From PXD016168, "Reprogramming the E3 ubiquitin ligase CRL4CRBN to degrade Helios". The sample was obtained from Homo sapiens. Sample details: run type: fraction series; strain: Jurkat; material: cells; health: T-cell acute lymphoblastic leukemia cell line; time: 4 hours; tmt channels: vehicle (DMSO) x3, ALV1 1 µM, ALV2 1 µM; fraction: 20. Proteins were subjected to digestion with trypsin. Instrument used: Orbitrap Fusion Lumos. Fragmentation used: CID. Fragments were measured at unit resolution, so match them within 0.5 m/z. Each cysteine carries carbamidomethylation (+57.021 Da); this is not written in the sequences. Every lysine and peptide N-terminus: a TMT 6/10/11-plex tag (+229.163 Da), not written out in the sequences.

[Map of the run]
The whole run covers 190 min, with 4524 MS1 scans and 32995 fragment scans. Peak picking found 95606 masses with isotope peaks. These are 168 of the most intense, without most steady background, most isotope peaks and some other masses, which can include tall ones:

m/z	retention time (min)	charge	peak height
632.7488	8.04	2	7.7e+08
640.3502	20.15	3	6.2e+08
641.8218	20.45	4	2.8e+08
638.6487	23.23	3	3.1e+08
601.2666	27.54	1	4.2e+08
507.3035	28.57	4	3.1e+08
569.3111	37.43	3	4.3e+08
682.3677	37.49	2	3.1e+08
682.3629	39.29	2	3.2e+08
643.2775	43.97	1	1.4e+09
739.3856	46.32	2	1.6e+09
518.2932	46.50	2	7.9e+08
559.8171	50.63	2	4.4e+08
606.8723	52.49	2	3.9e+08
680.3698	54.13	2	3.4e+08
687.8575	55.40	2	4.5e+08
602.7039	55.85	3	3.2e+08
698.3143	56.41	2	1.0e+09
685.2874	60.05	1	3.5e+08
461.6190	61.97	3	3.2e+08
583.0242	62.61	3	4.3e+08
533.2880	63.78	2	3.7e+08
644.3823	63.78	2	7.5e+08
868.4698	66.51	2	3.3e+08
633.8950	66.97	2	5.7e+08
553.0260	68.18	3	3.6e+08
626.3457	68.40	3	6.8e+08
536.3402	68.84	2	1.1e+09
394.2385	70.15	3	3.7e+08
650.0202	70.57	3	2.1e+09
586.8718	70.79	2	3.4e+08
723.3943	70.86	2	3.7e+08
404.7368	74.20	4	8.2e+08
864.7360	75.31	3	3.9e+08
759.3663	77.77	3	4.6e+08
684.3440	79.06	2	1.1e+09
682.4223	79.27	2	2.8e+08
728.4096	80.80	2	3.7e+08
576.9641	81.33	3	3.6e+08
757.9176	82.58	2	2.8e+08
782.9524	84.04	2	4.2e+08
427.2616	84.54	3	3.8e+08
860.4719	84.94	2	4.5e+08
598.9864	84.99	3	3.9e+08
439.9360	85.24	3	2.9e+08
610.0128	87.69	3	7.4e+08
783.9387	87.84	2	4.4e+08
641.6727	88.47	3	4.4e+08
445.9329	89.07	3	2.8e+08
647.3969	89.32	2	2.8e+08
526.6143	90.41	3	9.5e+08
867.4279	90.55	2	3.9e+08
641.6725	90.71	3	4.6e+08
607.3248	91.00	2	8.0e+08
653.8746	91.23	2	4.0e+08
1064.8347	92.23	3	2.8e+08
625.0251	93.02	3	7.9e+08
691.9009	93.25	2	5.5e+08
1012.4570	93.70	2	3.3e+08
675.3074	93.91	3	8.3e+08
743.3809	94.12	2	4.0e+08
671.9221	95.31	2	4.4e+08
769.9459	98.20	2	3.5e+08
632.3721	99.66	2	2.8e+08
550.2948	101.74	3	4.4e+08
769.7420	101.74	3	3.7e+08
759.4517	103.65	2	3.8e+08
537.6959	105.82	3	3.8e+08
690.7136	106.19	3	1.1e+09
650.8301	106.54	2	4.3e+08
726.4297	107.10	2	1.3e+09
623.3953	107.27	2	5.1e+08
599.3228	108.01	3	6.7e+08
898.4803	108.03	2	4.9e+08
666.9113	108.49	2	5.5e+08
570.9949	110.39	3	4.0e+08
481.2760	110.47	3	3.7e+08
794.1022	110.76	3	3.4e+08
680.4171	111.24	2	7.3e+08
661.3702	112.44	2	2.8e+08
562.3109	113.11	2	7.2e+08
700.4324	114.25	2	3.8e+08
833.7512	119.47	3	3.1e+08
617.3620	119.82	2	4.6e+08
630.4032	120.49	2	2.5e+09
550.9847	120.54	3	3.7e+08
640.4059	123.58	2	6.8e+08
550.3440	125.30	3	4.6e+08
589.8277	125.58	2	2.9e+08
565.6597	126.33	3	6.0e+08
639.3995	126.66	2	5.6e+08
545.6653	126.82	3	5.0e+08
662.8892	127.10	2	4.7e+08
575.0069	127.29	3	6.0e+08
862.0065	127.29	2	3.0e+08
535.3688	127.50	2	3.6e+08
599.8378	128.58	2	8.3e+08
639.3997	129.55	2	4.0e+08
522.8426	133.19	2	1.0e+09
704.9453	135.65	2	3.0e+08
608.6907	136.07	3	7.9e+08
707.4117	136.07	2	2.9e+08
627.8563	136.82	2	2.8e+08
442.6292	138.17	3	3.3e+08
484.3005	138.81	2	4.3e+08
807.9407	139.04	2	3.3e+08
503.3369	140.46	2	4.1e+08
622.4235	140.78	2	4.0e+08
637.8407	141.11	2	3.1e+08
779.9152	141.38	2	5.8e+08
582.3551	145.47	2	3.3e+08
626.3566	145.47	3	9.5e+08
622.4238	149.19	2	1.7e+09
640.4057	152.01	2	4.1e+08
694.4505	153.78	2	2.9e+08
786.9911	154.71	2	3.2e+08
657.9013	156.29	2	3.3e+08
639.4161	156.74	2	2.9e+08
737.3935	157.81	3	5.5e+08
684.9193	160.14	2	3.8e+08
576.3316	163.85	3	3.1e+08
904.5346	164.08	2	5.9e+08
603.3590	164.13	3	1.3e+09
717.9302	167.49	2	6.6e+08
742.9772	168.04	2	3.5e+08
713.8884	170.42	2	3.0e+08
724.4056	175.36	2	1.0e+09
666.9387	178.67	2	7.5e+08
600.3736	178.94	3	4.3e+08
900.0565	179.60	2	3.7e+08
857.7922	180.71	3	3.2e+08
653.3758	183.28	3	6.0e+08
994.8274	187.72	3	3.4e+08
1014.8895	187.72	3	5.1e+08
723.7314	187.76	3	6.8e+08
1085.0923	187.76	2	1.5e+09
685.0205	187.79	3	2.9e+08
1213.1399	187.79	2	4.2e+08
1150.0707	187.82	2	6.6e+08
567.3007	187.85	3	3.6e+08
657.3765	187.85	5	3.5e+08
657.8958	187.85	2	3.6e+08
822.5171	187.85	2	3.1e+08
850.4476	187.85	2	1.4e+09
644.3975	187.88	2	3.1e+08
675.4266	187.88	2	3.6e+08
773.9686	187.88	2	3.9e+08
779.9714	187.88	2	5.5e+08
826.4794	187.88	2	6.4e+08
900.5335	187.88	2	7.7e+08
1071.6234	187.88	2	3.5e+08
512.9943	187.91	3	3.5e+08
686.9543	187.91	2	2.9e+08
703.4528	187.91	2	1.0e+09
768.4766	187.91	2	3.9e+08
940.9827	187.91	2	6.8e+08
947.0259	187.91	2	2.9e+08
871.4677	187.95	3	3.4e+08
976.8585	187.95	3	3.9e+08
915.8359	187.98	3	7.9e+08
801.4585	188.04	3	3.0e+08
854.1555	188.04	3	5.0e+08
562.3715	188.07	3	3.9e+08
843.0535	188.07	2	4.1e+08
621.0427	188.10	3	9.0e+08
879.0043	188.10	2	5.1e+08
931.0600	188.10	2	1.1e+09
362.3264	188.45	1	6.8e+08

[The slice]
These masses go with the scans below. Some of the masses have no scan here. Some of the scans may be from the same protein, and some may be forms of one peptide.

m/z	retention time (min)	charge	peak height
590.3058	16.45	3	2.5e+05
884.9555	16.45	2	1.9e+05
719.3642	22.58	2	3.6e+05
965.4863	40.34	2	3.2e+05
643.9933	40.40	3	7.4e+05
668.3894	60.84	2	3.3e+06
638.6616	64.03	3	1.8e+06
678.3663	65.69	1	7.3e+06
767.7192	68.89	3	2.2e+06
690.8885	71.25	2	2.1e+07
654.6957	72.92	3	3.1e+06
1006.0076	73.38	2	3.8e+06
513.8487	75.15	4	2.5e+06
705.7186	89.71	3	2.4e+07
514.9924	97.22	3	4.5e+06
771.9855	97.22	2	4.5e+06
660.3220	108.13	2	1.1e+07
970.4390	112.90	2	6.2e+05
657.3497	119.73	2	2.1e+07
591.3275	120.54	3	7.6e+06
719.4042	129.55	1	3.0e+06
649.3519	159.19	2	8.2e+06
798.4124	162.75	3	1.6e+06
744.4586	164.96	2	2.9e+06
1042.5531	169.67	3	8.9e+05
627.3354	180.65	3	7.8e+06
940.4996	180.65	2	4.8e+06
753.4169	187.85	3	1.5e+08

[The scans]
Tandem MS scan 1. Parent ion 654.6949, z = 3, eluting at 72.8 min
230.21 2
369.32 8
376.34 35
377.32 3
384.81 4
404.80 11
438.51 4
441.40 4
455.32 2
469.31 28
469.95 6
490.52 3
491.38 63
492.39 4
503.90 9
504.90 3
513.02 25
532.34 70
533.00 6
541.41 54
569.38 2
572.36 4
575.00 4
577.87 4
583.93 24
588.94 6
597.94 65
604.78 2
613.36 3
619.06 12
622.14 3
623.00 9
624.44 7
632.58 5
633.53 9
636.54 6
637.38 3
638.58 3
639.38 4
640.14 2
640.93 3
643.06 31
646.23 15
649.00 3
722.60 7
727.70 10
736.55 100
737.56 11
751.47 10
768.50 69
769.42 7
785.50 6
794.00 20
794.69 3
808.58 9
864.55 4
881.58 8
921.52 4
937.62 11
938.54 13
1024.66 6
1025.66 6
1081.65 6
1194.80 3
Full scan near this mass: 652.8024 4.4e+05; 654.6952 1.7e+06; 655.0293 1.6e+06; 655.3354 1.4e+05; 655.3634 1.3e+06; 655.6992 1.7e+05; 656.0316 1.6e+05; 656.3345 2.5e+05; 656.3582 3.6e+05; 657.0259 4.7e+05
ID: HASVLAESGINYDK (0.99)
From: E1A-binding protein p400 (EP400, Q96L91)
Peak assignments:
369.32 b5^2
376.34 y1
377.32 y1+i
384.81 y4^2
404.80 b6^2
441.40 y5^2
469.31 b7^2
491.38 y2
492.39 y2+i
503.90 b8-18^2
513.02 b8^2
532.34 b9-18^2
541.41 b9^2
577.87 y8^2
588.94 b10-18^2
597.94 b10^2
613.36 y9^2
624.44 b4
727.70 b12-18^2
736.55 b12^2
751.47 y4-17
768.50 y4
769.42 y4+i
794.00 b13^2
808.58 b6
864.55 y5-17
881.58 y5
921.52 y6-17
937.62 b7
938.54 y6
1024.66 b8
1025.66 y7
1081.65 b9
1194.80 b10

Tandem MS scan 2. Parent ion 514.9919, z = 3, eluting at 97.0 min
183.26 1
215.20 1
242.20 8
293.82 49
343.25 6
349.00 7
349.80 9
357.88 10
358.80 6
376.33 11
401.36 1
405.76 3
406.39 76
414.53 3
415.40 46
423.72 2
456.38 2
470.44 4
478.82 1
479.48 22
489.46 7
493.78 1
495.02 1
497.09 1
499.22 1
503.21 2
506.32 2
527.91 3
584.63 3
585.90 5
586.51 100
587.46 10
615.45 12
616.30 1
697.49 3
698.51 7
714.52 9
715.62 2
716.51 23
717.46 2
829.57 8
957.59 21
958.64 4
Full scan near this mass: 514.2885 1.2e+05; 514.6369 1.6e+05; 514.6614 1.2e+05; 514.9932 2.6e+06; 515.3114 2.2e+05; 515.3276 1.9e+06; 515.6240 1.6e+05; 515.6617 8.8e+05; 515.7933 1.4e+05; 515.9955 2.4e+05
ID: QASVTLQPLK (0.99)
From: Ribonuclease P protein subunit p38 (RPP38, P78345)
Peak assignments:
293.82 y3^2
349.80 b5-18^2
357.88 y4^2
376.33 y1
406.39 b6-18^2
414.53 y5^2
415.40 b6^2
470.44 b7-18^2
479.48 b7^2
489.46 y2
527.91 b8^2
586.51 y3
615.45 b4
616.30 b4+i
697.49 y4-17
698.51 b5-18
714.52 y4
715.62 y4+i
716.51 b5
717.46 b5+i
829.57 b6
957.59 b7
958.64 b7+i

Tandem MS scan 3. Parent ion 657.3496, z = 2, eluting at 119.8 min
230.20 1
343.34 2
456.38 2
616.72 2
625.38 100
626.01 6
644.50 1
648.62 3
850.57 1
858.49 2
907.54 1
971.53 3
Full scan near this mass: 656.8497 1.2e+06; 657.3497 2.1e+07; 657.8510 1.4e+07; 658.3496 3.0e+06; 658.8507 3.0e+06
ID: LLGMSFM[Oxidation]NR (0.85) or LLGM[Oxidation]SFMNR (0.05)
These differ only in where the modification sits.
From: Leucyl-cystinyl aminopeptidase (LNPEP, Q9UIQ6)
Peak assignments, taking the likeliest candidate:
343.34 b1
456.38 b2
644.50 b4
648.62 precursor-18^2
858.49 y7
971.53 y8

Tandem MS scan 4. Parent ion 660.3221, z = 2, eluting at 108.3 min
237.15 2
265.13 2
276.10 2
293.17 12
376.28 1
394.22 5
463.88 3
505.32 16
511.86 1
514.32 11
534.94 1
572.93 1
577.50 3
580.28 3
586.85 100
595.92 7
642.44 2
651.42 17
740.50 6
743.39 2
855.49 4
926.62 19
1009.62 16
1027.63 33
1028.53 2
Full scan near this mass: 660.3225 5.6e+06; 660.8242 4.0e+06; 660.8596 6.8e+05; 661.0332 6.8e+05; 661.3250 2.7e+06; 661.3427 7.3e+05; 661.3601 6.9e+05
ID: not identified

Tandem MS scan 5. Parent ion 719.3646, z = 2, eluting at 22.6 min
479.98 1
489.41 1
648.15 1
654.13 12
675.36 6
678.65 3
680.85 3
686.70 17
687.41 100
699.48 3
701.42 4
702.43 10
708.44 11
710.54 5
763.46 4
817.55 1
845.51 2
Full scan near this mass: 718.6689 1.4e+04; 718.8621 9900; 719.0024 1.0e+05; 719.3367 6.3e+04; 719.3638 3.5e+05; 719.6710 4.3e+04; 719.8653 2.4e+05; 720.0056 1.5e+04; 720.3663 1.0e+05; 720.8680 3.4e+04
ID: NSEDAVM[Oxidation]TAVR (0.60)
From: E1A-binding protein p400 (EP400, Q96L91), if the peptide is right
Peak assignments:
710.54 precursor-18^2
763.46 y7
845.51 b6

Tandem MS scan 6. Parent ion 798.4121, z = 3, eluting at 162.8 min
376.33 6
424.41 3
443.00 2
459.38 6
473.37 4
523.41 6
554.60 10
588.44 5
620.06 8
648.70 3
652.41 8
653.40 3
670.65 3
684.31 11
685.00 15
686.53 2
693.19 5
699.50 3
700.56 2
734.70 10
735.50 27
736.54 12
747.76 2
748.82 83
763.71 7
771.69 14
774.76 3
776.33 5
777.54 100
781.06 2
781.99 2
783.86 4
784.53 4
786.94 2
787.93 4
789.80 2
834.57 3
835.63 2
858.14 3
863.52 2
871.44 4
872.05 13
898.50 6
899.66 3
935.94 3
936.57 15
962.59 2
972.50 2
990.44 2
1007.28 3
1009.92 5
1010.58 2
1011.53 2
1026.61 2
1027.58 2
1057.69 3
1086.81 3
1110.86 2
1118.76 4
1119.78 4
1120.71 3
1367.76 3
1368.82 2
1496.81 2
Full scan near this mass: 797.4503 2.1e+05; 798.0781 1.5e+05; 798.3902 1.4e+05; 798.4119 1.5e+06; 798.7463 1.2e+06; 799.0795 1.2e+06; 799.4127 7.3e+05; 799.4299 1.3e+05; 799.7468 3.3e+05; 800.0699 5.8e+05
ID: KMEMEMEQVFEM[Oxidation]K (0.99)
From: Septin-7 (SEPTIN7, Q16181)
Peak assignments:
376.33 y1
424.41 b3^2
523.41 y2
554.60 b5^2
620.06 b6^2
652.41 y3
653.40 y3+i
684.31 b7^2
748.82 b8^2
871.44 b10^2
898.50 y5
899.66 y5+i
935.94 b11^2
1026.61 y6
1367.76 b7
1368.82 b7+i

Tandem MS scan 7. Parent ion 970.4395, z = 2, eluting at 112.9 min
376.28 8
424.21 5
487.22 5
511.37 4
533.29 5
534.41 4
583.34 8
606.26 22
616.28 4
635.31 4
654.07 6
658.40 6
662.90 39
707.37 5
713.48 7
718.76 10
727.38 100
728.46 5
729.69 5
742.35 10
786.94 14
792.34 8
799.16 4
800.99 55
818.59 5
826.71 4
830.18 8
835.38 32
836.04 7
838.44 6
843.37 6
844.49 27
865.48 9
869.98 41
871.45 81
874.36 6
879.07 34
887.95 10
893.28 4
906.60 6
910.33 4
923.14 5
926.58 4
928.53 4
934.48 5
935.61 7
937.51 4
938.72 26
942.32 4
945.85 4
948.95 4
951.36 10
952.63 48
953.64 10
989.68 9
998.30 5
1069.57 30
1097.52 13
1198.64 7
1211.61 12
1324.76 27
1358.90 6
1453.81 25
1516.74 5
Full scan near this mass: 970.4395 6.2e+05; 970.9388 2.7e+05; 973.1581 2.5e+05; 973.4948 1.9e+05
ID: GHSACEPENLEFSSF (0.99)
From: RNA-binding protein NOB1 (NOB1, Q9ULX3)
Peak assignments:
424.21 b2
487.22 y4
511.37 b3
606.26 b9^2
616.28 y5
662.90 b10^2
727.38 b11^2
742.35 b5
800.99 b12^2
844.49 b13^2
871.45 b6
887.95 b14^2
1069.57 y9
1097.52 b8
1198.64 y10
1211.61 b9
1324.76 b10
1453.81 b11
1516.74 y13

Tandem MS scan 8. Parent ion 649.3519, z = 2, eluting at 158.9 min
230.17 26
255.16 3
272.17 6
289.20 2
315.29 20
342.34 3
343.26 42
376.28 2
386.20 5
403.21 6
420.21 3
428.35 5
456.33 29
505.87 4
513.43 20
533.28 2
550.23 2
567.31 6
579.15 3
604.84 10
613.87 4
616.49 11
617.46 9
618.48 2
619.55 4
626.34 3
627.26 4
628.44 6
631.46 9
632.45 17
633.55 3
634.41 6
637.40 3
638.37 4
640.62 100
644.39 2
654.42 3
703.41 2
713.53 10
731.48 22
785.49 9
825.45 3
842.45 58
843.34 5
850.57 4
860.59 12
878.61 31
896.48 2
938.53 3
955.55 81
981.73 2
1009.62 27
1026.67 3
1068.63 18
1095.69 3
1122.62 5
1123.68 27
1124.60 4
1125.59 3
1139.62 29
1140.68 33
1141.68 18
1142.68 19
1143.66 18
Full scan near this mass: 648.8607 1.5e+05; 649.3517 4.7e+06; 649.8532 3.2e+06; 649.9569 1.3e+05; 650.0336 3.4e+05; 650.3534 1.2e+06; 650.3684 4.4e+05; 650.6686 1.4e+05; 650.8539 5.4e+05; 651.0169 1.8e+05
Relative to scan 3, this peptide measures about 16.00 Da lighter. Shared peaks include scan 3's b1, b2 and b4. Shifted by that mass: scan 3's y7 to 842.45, y8 to 955.55.
ID: LLGMSFMNR (0.99)
From: Leucyl-cystinyl aminopeptidase (LNPEP, Q9UIQ6)
Peak assignments:
272.17 y2-17
289.20 y2
315.29 a1
343.26 b1
403.21 y3-17
420.21 y3
428.35 a2
456.33 b2
513.43 b3
550.23 y4-17
567.31 y4
616.49 a4
637.40 y5-17
640.62 precursor-18^2
644.39 b4
654.42 y5
713.53 b5-18
731.48 b5
785.49 y6
825.45 y7-17
842.45 y7
843.34 y7+i
850.57 a6
860.59 b6-18
878.61 b6
938.53 y8-17
955.55 y8
1009.62 b7
1095.69 a8
1123.68 b8
1124.60 b8+i

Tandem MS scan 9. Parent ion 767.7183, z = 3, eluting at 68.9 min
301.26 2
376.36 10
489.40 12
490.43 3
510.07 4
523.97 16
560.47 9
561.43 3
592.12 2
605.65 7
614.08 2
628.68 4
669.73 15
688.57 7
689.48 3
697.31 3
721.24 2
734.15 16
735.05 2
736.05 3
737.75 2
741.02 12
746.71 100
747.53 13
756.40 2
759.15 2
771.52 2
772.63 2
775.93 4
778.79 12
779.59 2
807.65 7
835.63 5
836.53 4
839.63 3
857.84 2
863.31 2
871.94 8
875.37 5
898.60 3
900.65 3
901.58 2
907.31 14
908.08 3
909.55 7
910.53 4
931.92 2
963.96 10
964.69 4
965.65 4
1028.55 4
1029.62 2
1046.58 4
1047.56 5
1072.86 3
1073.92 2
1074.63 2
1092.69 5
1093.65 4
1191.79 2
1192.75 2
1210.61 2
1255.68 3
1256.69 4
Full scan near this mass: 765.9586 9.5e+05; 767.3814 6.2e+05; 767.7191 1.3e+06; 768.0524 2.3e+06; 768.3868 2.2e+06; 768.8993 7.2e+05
ID: QCLDYHYQEM[Oxidation]QALK (0.99)
From: E1A-binding protein p400 (EP400, Q96L91)
Peak assignments:
376.36 y1
489.40 y2
523.97 b6^2
560.47 y3
561.43 y3+i
669.73 b8^2
688.57 y4
689.48 y4+i
734.15 b9^2
746.71 b4
747.53 b4+i
778.79 y10^2
807.65 b10^2
835.63 y5
836.53 y5+i
907.31 b12^2
909.55 b5
910.53 b5+i
964.69 y6
1028.55 b6-18
1029.62 b6-18+i
1046.58 b6
1092.69 y7
1093.65 y7+i
1255.68 y8

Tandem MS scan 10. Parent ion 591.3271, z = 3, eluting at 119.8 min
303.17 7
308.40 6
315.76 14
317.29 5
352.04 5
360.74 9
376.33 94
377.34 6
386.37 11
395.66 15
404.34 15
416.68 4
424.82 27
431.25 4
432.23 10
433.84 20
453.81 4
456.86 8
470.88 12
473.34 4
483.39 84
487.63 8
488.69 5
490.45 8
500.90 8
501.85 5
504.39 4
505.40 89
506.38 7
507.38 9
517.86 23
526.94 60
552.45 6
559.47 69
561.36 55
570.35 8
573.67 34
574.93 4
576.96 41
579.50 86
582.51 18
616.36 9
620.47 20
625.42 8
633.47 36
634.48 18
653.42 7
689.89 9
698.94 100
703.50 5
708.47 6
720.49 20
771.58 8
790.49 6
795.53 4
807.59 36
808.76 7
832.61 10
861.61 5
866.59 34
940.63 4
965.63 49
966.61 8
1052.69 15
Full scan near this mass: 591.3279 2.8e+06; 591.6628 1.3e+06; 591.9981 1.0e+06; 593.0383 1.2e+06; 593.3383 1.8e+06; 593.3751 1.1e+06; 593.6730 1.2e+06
ID: VTFMSAVSSQEK (0.99)
From: Leucyl-cystinyl aminopeptidase (LNPEP, Q9UIQ6)
Peak assignments:
317.29 y3^2
360.74 y4^2
376.33 y1
377.34 y1+i
404.34 y5^2
424.82 b6-18^2
433.84 b6^2
453.81 y6^2
483.39 b7^2
505.40 y2
506.38 y2+i
517.86 b8-18^2
526.94 b8^2
559.47 b3-18
561.36 b9-18^2
570.35 b9^2
616.36 y3-17
625.42 b10-18^2
633.47 y3
689.89 b11-18^2
698.94 b11^2
703.50 y4-17
708.47 b4
720.49 y4
790.49 y5-17
795.53 b5
807.59 y5
808.76 y5+i
866.59 b6
965.63 b7
966.61 b7+i
1052.69 b8

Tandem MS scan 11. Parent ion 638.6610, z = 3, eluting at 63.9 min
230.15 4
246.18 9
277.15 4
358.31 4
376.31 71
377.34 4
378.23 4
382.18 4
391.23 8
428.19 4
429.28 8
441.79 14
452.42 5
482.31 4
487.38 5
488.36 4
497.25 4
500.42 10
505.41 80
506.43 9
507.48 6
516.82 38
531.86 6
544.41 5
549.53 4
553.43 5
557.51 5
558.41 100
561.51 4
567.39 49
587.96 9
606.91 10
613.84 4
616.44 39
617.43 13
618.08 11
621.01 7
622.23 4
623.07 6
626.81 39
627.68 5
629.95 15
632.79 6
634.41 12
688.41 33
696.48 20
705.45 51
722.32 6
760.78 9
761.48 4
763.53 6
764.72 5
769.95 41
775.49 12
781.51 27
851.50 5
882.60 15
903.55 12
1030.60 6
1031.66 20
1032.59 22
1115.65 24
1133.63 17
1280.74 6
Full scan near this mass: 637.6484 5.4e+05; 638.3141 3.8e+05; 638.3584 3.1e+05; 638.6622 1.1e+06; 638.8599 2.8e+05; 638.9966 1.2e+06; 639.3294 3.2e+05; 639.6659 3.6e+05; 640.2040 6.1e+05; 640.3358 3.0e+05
ID: QAAGMSQETFEEK (0.99)
From: Microcephalin (MCPH1, Q8NEM0)
Peak assignments:
376.31 y1
377.34 y1+i
391.23 y4^2
429.28 b2
441.79 y5^2
452.42 b7^2
482.31 b3-18
487.38 y2-18
500.42 b3
505.41 y2
516.82 b8^2
557.51 b4
558.41 b9-18^2
561.51 y7-18^2
567.39 b9^2
613.84 y8^2
616.44 y3-18
634.41 y3
688.41 b5
696.48 b11-18^2
705.45 b11^2
763.53 y4-18
769.95 b12^2
775.49 b6
781.51 y4
882.60 y5
903.55 b7
1032.59 b8
1115.65 b9-18
1133.63 b9
1280.74 b10

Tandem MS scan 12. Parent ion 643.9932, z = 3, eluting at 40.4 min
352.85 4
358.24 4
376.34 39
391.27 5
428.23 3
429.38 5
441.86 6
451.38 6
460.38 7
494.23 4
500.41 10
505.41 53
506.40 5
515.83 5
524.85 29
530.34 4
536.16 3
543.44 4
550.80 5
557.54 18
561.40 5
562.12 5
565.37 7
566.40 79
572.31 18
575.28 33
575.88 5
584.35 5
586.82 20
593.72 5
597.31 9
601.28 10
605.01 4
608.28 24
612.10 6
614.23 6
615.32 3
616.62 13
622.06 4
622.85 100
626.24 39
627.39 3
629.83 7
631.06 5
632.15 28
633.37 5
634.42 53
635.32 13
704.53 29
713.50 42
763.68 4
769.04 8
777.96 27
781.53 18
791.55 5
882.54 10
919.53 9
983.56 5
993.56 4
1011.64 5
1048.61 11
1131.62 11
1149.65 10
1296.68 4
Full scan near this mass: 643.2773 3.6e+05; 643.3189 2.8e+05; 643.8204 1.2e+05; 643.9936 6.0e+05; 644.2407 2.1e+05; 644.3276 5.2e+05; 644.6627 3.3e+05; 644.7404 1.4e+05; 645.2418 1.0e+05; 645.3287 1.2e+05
Compared with scan 11, the neutral mass is about 16.00 Da heavier. Shared peaks include scan 11's b4, y1, y2, y3, y4, y4^2, y5 and y5^2. Shifted by that mass, divided by the ion's charge: scan 11's b6 to 791.55, b7 to 919.53, b7^2 to 460.38, b8 to 1048.61, b8^2 to 524.85.
ID: QAAGM[Oxidation]SQETFEEK (0.99)
From: Microcephalin (MCPH1, Q8NEM0)
Peak assignments:
358.24 b1
376.34 y1
391.27 y4^2
429.38 b2
441.86 y5^2
451.38 b7-18^2
460.38 b7^2
500.41 b3
505.41 y2
515.83 b8-18^2
524.85 b8^2
557.54 b4
561.40 y7-18^2
566.40 b9-18^2
575.28 b9^2
634.42 y3
635.32 y3+i
704.53 b5 or b11-18^2
713.50 b11^2
769.04 b12-18^2
777.96 b12^2 or y12-18^2
781.53 y4
791.55 b6
882.54 y5
919.53 b7
993.56 y6-18
1011.64 y6
1048.61 b8
1131.62 b9-18
1149.65 b9
1296.68 b10

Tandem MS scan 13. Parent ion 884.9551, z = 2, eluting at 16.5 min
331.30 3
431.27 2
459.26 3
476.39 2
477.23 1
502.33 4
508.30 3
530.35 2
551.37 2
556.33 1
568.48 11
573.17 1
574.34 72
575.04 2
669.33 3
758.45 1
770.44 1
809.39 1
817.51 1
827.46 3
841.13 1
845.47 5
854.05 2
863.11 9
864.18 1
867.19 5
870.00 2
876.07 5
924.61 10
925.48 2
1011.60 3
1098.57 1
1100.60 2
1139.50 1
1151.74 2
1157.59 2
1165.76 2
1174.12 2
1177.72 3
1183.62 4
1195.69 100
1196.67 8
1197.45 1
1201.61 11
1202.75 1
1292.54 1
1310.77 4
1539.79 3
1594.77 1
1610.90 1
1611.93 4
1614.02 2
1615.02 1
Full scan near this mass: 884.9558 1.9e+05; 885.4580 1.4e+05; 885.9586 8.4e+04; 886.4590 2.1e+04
ID: TQDPSSPGTTPPQAR (0.99)
From: Chromatin assembly factor 1 subunit B (CHAF1B, Q13112)
Peak assignments:
331.30 b1
459.26 b2
551.37 y5-17
556.33 b3-18
568.48 y5
574.34 b3
669.33 y6
758.45 b5
845.47 b6
876.07 precursor-18^2
924.61 y9
1011.60 y10
1100.60 b9
1177.72 y12-18
1183.62 b10-18
1195.69 y12
1196.67 y12+i
1201.61 b10
1202.75 b10+i
1310.77 y13

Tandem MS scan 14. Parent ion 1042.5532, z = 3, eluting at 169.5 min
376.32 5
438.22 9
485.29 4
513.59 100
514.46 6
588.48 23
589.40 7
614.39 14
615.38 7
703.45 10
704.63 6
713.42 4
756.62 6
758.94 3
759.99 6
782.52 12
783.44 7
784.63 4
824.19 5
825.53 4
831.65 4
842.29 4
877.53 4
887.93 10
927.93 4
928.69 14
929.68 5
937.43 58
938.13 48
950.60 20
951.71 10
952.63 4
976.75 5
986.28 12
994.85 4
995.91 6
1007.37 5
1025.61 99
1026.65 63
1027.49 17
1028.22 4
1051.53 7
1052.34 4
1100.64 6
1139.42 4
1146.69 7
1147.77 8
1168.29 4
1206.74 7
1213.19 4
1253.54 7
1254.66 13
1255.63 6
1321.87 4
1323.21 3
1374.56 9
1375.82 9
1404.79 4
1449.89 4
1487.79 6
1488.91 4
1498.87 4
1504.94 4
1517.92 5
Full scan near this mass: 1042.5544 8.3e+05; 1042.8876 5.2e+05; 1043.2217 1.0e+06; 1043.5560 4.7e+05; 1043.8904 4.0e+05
ID: PASEPAPAPVEQLEQVDLPPGADPDK (0.90)
From: Msx2-interacting protein (SPEN, Q96T58)
Peak assignments:
376.32 y1
485.29 b3
513.59 y8^2
588.48 y3
589.40 y3+i
614.39 b4
615.38 b4+i
703.45 y4
758.94 b13^2
782.52 b6
783.44 b6+i
831.65 y6
887.93 b15^2
937.43 b16^2
950.60 b8
951.71 b8+i
1025.61 y8
1026.65 y8+i
1146.69 b10
1375.82 b25^2 or a12
1498.87 b13-18

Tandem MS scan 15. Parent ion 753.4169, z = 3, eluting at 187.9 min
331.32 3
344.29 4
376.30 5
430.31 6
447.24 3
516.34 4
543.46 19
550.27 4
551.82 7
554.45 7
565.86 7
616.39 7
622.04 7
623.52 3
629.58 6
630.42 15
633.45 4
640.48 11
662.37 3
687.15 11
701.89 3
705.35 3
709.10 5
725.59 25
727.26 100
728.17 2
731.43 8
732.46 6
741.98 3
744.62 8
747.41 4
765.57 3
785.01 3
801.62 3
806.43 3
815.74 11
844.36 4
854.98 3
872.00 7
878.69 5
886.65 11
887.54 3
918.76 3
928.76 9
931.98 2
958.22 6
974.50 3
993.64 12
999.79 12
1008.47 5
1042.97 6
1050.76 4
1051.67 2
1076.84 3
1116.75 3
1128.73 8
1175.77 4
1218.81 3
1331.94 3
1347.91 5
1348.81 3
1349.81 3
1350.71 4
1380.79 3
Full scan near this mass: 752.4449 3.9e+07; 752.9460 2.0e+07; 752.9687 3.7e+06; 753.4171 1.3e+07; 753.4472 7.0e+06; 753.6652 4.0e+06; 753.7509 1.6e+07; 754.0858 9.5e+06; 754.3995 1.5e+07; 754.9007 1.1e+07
ID: NPLPNIDHELQELLIDR (0.99)
From: RNA-binding protein NOB1 (NOB1, Q9ULX3)
Peak assignments:
344.29 b1
516.34 y4
554.45 b3
623.52 a4
629.58 y5
630.42 b9^2
687.15 b10^2
765.57 b5
815.74 b12^2
878.69 b6
886.65 y7
887.54 y7+i
928.76 b14^2
958.22 y16^2
993.64 b7
999.79 y8
1128.73 y9
1380.79 y11

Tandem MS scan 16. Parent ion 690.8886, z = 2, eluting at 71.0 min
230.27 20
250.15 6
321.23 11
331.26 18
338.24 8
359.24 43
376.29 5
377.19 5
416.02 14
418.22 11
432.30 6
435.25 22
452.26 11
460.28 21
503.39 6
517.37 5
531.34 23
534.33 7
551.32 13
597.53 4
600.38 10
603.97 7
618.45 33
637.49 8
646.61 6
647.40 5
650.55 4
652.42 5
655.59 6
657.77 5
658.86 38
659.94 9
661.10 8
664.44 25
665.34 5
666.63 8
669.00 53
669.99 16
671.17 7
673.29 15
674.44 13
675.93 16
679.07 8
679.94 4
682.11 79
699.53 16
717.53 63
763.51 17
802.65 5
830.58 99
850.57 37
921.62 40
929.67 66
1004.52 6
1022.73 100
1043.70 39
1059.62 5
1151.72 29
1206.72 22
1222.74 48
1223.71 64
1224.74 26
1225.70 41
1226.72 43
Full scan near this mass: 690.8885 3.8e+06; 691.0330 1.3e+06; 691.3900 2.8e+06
ID: ETASVLVNYR (0.99)
From: Intersectin-2 (ITSN2, Q9NZM3)
Peak assignments:
321.23 y2-17
331.26 a1
338.24 y2
359.24 b1
432.30 a2
435.25 y3-17
452.26 y3
460.28 b2
503.39 a3
531.34 b3
534.33 y4-17
551.32 y4
600.38 b4-18
618.45 b4
664.44 y5
665.34 y5+i
682.11 precursor-18^2
699.53 b5-18
717.53 b5
763.51 y6
802.65 a6
830.58 b6
850.57 y7
921.62 y8
929.67 b7
1022.73 y9
1043.70 b8
1206.72 b9

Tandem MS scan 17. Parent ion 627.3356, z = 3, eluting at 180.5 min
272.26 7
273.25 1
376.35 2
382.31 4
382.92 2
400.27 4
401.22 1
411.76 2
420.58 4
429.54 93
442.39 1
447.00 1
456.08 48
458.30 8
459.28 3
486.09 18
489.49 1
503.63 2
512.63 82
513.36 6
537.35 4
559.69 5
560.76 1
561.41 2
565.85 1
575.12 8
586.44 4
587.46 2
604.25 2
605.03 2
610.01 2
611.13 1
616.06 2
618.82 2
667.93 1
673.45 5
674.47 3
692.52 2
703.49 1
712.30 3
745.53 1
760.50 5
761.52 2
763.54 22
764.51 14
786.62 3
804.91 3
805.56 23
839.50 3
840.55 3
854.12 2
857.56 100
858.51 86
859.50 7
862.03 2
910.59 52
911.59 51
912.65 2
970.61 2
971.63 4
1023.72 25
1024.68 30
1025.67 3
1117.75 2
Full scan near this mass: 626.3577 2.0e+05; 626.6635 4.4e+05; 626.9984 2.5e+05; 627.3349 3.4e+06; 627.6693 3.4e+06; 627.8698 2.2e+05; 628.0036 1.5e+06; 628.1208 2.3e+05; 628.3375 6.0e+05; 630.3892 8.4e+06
ID: LYEGAFLPSSQWPR (0.99)
From: E1A-binding protein p400 (EP400, Q96L91)
Peak assignments:
272.26 y2
429.54 y7^2
456.08 b6^2
458.30 y3
486.09 y8^2
512.63 b7^2
586.44 y4
587.46 y4+i
673.45 y5
760.50 y6
761.52 y6+i
763.54 b5
764.51 b5+i
839.50 y7-18
840.55 y7-17
857.56 y7
910.59 b6
970.61 y8
1023.72 b7

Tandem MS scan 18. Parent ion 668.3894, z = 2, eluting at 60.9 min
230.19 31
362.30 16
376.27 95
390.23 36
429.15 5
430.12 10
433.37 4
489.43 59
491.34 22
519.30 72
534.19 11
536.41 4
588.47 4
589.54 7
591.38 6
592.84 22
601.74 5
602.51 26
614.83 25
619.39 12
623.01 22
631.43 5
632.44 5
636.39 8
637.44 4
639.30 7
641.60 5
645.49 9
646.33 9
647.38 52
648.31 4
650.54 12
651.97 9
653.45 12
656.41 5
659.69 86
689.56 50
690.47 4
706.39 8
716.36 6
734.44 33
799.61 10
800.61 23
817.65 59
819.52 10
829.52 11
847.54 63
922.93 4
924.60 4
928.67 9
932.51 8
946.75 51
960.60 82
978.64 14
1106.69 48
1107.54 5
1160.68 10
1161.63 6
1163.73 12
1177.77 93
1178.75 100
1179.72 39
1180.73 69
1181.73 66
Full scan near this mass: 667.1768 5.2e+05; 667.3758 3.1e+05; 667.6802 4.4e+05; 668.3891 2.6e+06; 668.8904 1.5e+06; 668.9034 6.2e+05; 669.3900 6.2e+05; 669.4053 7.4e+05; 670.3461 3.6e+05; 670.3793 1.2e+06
ID: CEQSLLK (0.99)
From: Neurochondrin (NCDN, Q9UBB6)
Peak assignments:
362.30 a1
376.27 y1
390.23 b1
489.43 y2
491.34 a2
519.30 b2
602.51 y3
619.39 a3
647.38 b3
648.31 b3+i
659.69 precursor-18^2
689.56 y4
690.47 y4+i
706.39 a4
716.36 b4-18
734.44 b4
799.61 y5-18
800.61 y5-17
817.65 y5
819.52 a5
829.52 b5-18
847.54 b5
928.67 y6-18
946.75 y6
960.60 b6

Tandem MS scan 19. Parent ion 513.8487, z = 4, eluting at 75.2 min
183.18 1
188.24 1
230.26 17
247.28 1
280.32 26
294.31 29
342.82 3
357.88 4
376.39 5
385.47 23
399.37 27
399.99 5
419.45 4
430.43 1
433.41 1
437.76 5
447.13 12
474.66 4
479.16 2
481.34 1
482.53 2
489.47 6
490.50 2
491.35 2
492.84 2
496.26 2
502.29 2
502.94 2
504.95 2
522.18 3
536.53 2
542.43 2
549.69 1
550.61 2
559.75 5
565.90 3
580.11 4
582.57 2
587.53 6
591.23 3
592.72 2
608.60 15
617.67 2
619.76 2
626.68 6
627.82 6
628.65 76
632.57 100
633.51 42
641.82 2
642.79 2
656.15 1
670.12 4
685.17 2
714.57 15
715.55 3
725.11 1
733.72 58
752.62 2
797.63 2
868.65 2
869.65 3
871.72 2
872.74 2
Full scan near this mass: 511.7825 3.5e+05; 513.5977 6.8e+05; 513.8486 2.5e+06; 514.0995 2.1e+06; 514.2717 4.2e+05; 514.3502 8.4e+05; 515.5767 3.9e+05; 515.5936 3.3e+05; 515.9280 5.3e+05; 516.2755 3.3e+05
ID: KPIPSKPQLK (0.99)
From: Msx2-interacting protein (SPEN, Q96T58)
Peak assignments:
294.31 b1^2
376.39 y1
399.37 b3^2
447.13 b6^3
489.47 y2
490.50 y2+i
536.53 y5^2
580.11 y6^2
587.53 b1
628.65 y7^2
670.12 b6^2
685.17 y8^2
714.57 y4
715.55 y4+i
733.72 y9^2
797.63 b3

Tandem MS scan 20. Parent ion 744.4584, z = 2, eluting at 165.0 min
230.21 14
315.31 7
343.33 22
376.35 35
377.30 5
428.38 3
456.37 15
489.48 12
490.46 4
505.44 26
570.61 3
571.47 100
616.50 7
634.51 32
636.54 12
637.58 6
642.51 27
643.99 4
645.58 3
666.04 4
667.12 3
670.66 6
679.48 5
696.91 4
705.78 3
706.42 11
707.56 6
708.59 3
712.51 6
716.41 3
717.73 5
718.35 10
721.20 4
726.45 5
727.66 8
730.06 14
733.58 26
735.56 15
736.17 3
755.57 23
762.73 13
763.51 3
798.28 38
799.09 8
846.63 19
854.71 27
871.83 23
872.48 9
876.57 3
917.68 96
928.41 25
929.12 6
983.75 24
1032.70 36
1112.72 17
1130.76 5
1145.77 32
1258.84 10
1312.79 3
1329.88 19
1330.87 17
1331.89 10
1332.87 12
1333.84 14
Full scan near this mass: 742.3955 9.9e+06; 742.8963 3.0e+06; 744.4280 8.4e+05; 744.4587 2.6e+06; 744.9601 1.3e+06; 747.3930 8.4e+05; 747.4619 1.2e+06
ID: LIDALVEEK (0.99)
From: DNA transposase THAP9 (THAP9, Q9H5L6)
Peak assignments:
315.31 a1
343.33 b1
376.35 y1
377.30 y1+i
428.38 a2
456.37 b2
505.44 y2
571.47 b3
616.50 y3-18
634.51 y3
642.51 b4
733.58 y4
735.56 precursor-18^2
755.57 b5
846.63 y5
854.71 b6
917.68 y6
983.75 b7
1032.70 y7
1112.72 b8
1145.77 y8

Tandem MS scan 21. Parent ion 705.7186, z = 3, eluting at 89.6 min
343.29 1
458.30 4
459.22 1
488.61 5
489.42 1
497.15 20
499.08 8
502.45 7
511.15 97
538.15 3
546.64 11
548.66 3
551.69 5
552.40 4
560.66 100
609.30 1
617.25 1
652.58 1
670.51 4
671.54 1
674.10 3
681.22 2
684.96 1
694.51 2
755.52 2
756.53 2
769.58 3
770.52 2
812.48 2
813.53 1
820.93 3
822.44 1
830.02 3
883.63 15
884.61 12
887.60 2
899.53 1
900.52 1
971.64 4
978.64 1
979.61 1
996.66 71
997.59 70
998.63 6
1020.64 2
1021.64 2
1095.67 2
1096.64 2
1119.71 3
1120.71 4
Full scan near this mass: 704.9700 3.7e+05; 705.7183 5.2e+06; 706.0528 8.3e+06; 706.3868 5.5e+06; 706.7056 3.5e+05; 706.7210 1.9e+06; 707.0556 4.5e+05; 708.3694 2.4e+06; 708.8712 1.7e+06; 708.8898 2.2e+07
ID: LPTEVNHVPSGPSIPADR (0.99)
From: Msx2-interacting protein (SPEN, Q96T58)
Peak assignments:
458.30 y4
459.22 y4+i
499.08 y10^2
511.15 b7^2
548.66 y11^2
560.66 b8^2
670.51 b4
671.54 b4+i
674.10 y13^2
755.52 y7
769.58 b5
770.52 b5+i
812.48 y8
813.53 y8+i
883.63 b6
899.53 y9
996.66 y10
1095.67 y11
1119.71 b8

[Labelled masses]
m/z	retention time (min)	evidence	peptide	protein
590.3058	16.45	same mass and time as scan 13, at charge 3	TQDPSSPGTTPPQAR	CHAF1B
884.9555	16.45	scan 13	TQDPSSPGTTPPQAR	CHAF1B
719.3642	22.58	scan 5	NSEDAVM[Oxidation]TAVR (uncertain)	EP400, if the peptide is right
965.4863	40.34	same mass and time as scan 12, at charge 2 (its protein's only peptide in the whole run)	QAAGM[Oxidation]SQETFEEK	MCPH1 (rests on one peptide)
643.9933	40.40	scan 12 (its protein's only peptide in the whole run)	QAAGM[Oxidation]SQETFEEK	MCPH1 (rests on one peptide)
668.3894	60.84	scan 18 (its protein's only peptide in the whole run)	CEQSLLK	NCDN (rests on one peptide)
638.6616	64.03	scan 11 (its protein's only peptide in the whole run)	QAAGMSQETFEEK	MCPH1 (rests on one peptide)
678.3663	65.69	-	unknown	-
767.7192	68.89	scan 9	QCLDYHYQEM[Oxidation]QALK	EP400
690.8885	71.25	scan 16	ETASVLVNYR	ITSN2
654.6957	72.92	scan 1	HASVLAESGINYDK	EP400
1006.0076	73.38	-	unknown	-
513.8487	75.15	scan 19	KPIPSKPQLK	SPEN
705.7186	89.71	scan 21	LPTEVNHVPSGPSIPADR	SPEN
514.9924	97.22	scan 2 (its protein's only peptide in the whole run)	QASVTLQPLK	RPP38 (rests on one peptide)
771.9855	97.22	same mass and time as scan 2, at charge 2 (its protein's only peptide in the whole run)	QASVTLQPLK	RPP38 (rests on one peptide)
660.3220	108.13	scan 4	unknown	-
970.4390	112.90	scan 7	GHSACEPENLEFSSF	NOB1
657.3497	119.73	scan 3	LLGMSFM[Oxidation]NR (site uncertain)	LNPEP
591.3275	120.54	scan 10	VTFMSAVSSQEK	LNPEP
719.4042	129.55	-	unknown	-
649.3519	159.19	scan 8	LLGMSFMNR	LNPEP
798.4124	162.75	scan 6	KMEMEMEQVFEM[Oxidation]K	SEPTIN7
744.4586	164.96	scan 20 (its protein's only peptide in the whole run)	LIDALVEEK	THAP9 (rests on one peptide)
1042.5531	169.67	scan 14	PASEPAPAPVEQLEQVDLPPGADPDK	SPEN
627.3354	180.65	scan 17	LYEGAFLPSSQWPR	EP400
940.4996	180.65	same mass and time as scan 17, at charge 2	LYEGAFLPSSQWPR	EP400
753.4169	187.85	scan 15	NPLPNIDHELQELLIDR	NOB1

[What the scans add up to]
- Scans 1, 9 and 17: 3 peptides of E1A-binding protein p400 (EP400, Q96L91). These scans cover residues 367-380, 989-1002 and 2494-2507 of its 3159 residues. Scan 5 may belong here too.
- Scans 3, 8 and 10: 2 peptides of Leucyl-cystinyl aminopeptidase (LNPEP, Q9UIQ6). These scans cover residues 76-84 and 219-230 of its 1025 residues.
- Scans 7 and 15: 2 peptides of RNA-binding protein NOB1 (NOB1, Q9ULX3). These scans cover residues 143-157 and 162-178 of its 412 residues.
- Scans 14, 19 and 21: 3 peptides of Msx2-interacting protein (SPEN, Q96T58). These scans cover residues 1105-1114, 1685-1710 and 2994-3011 of its 3664 residues.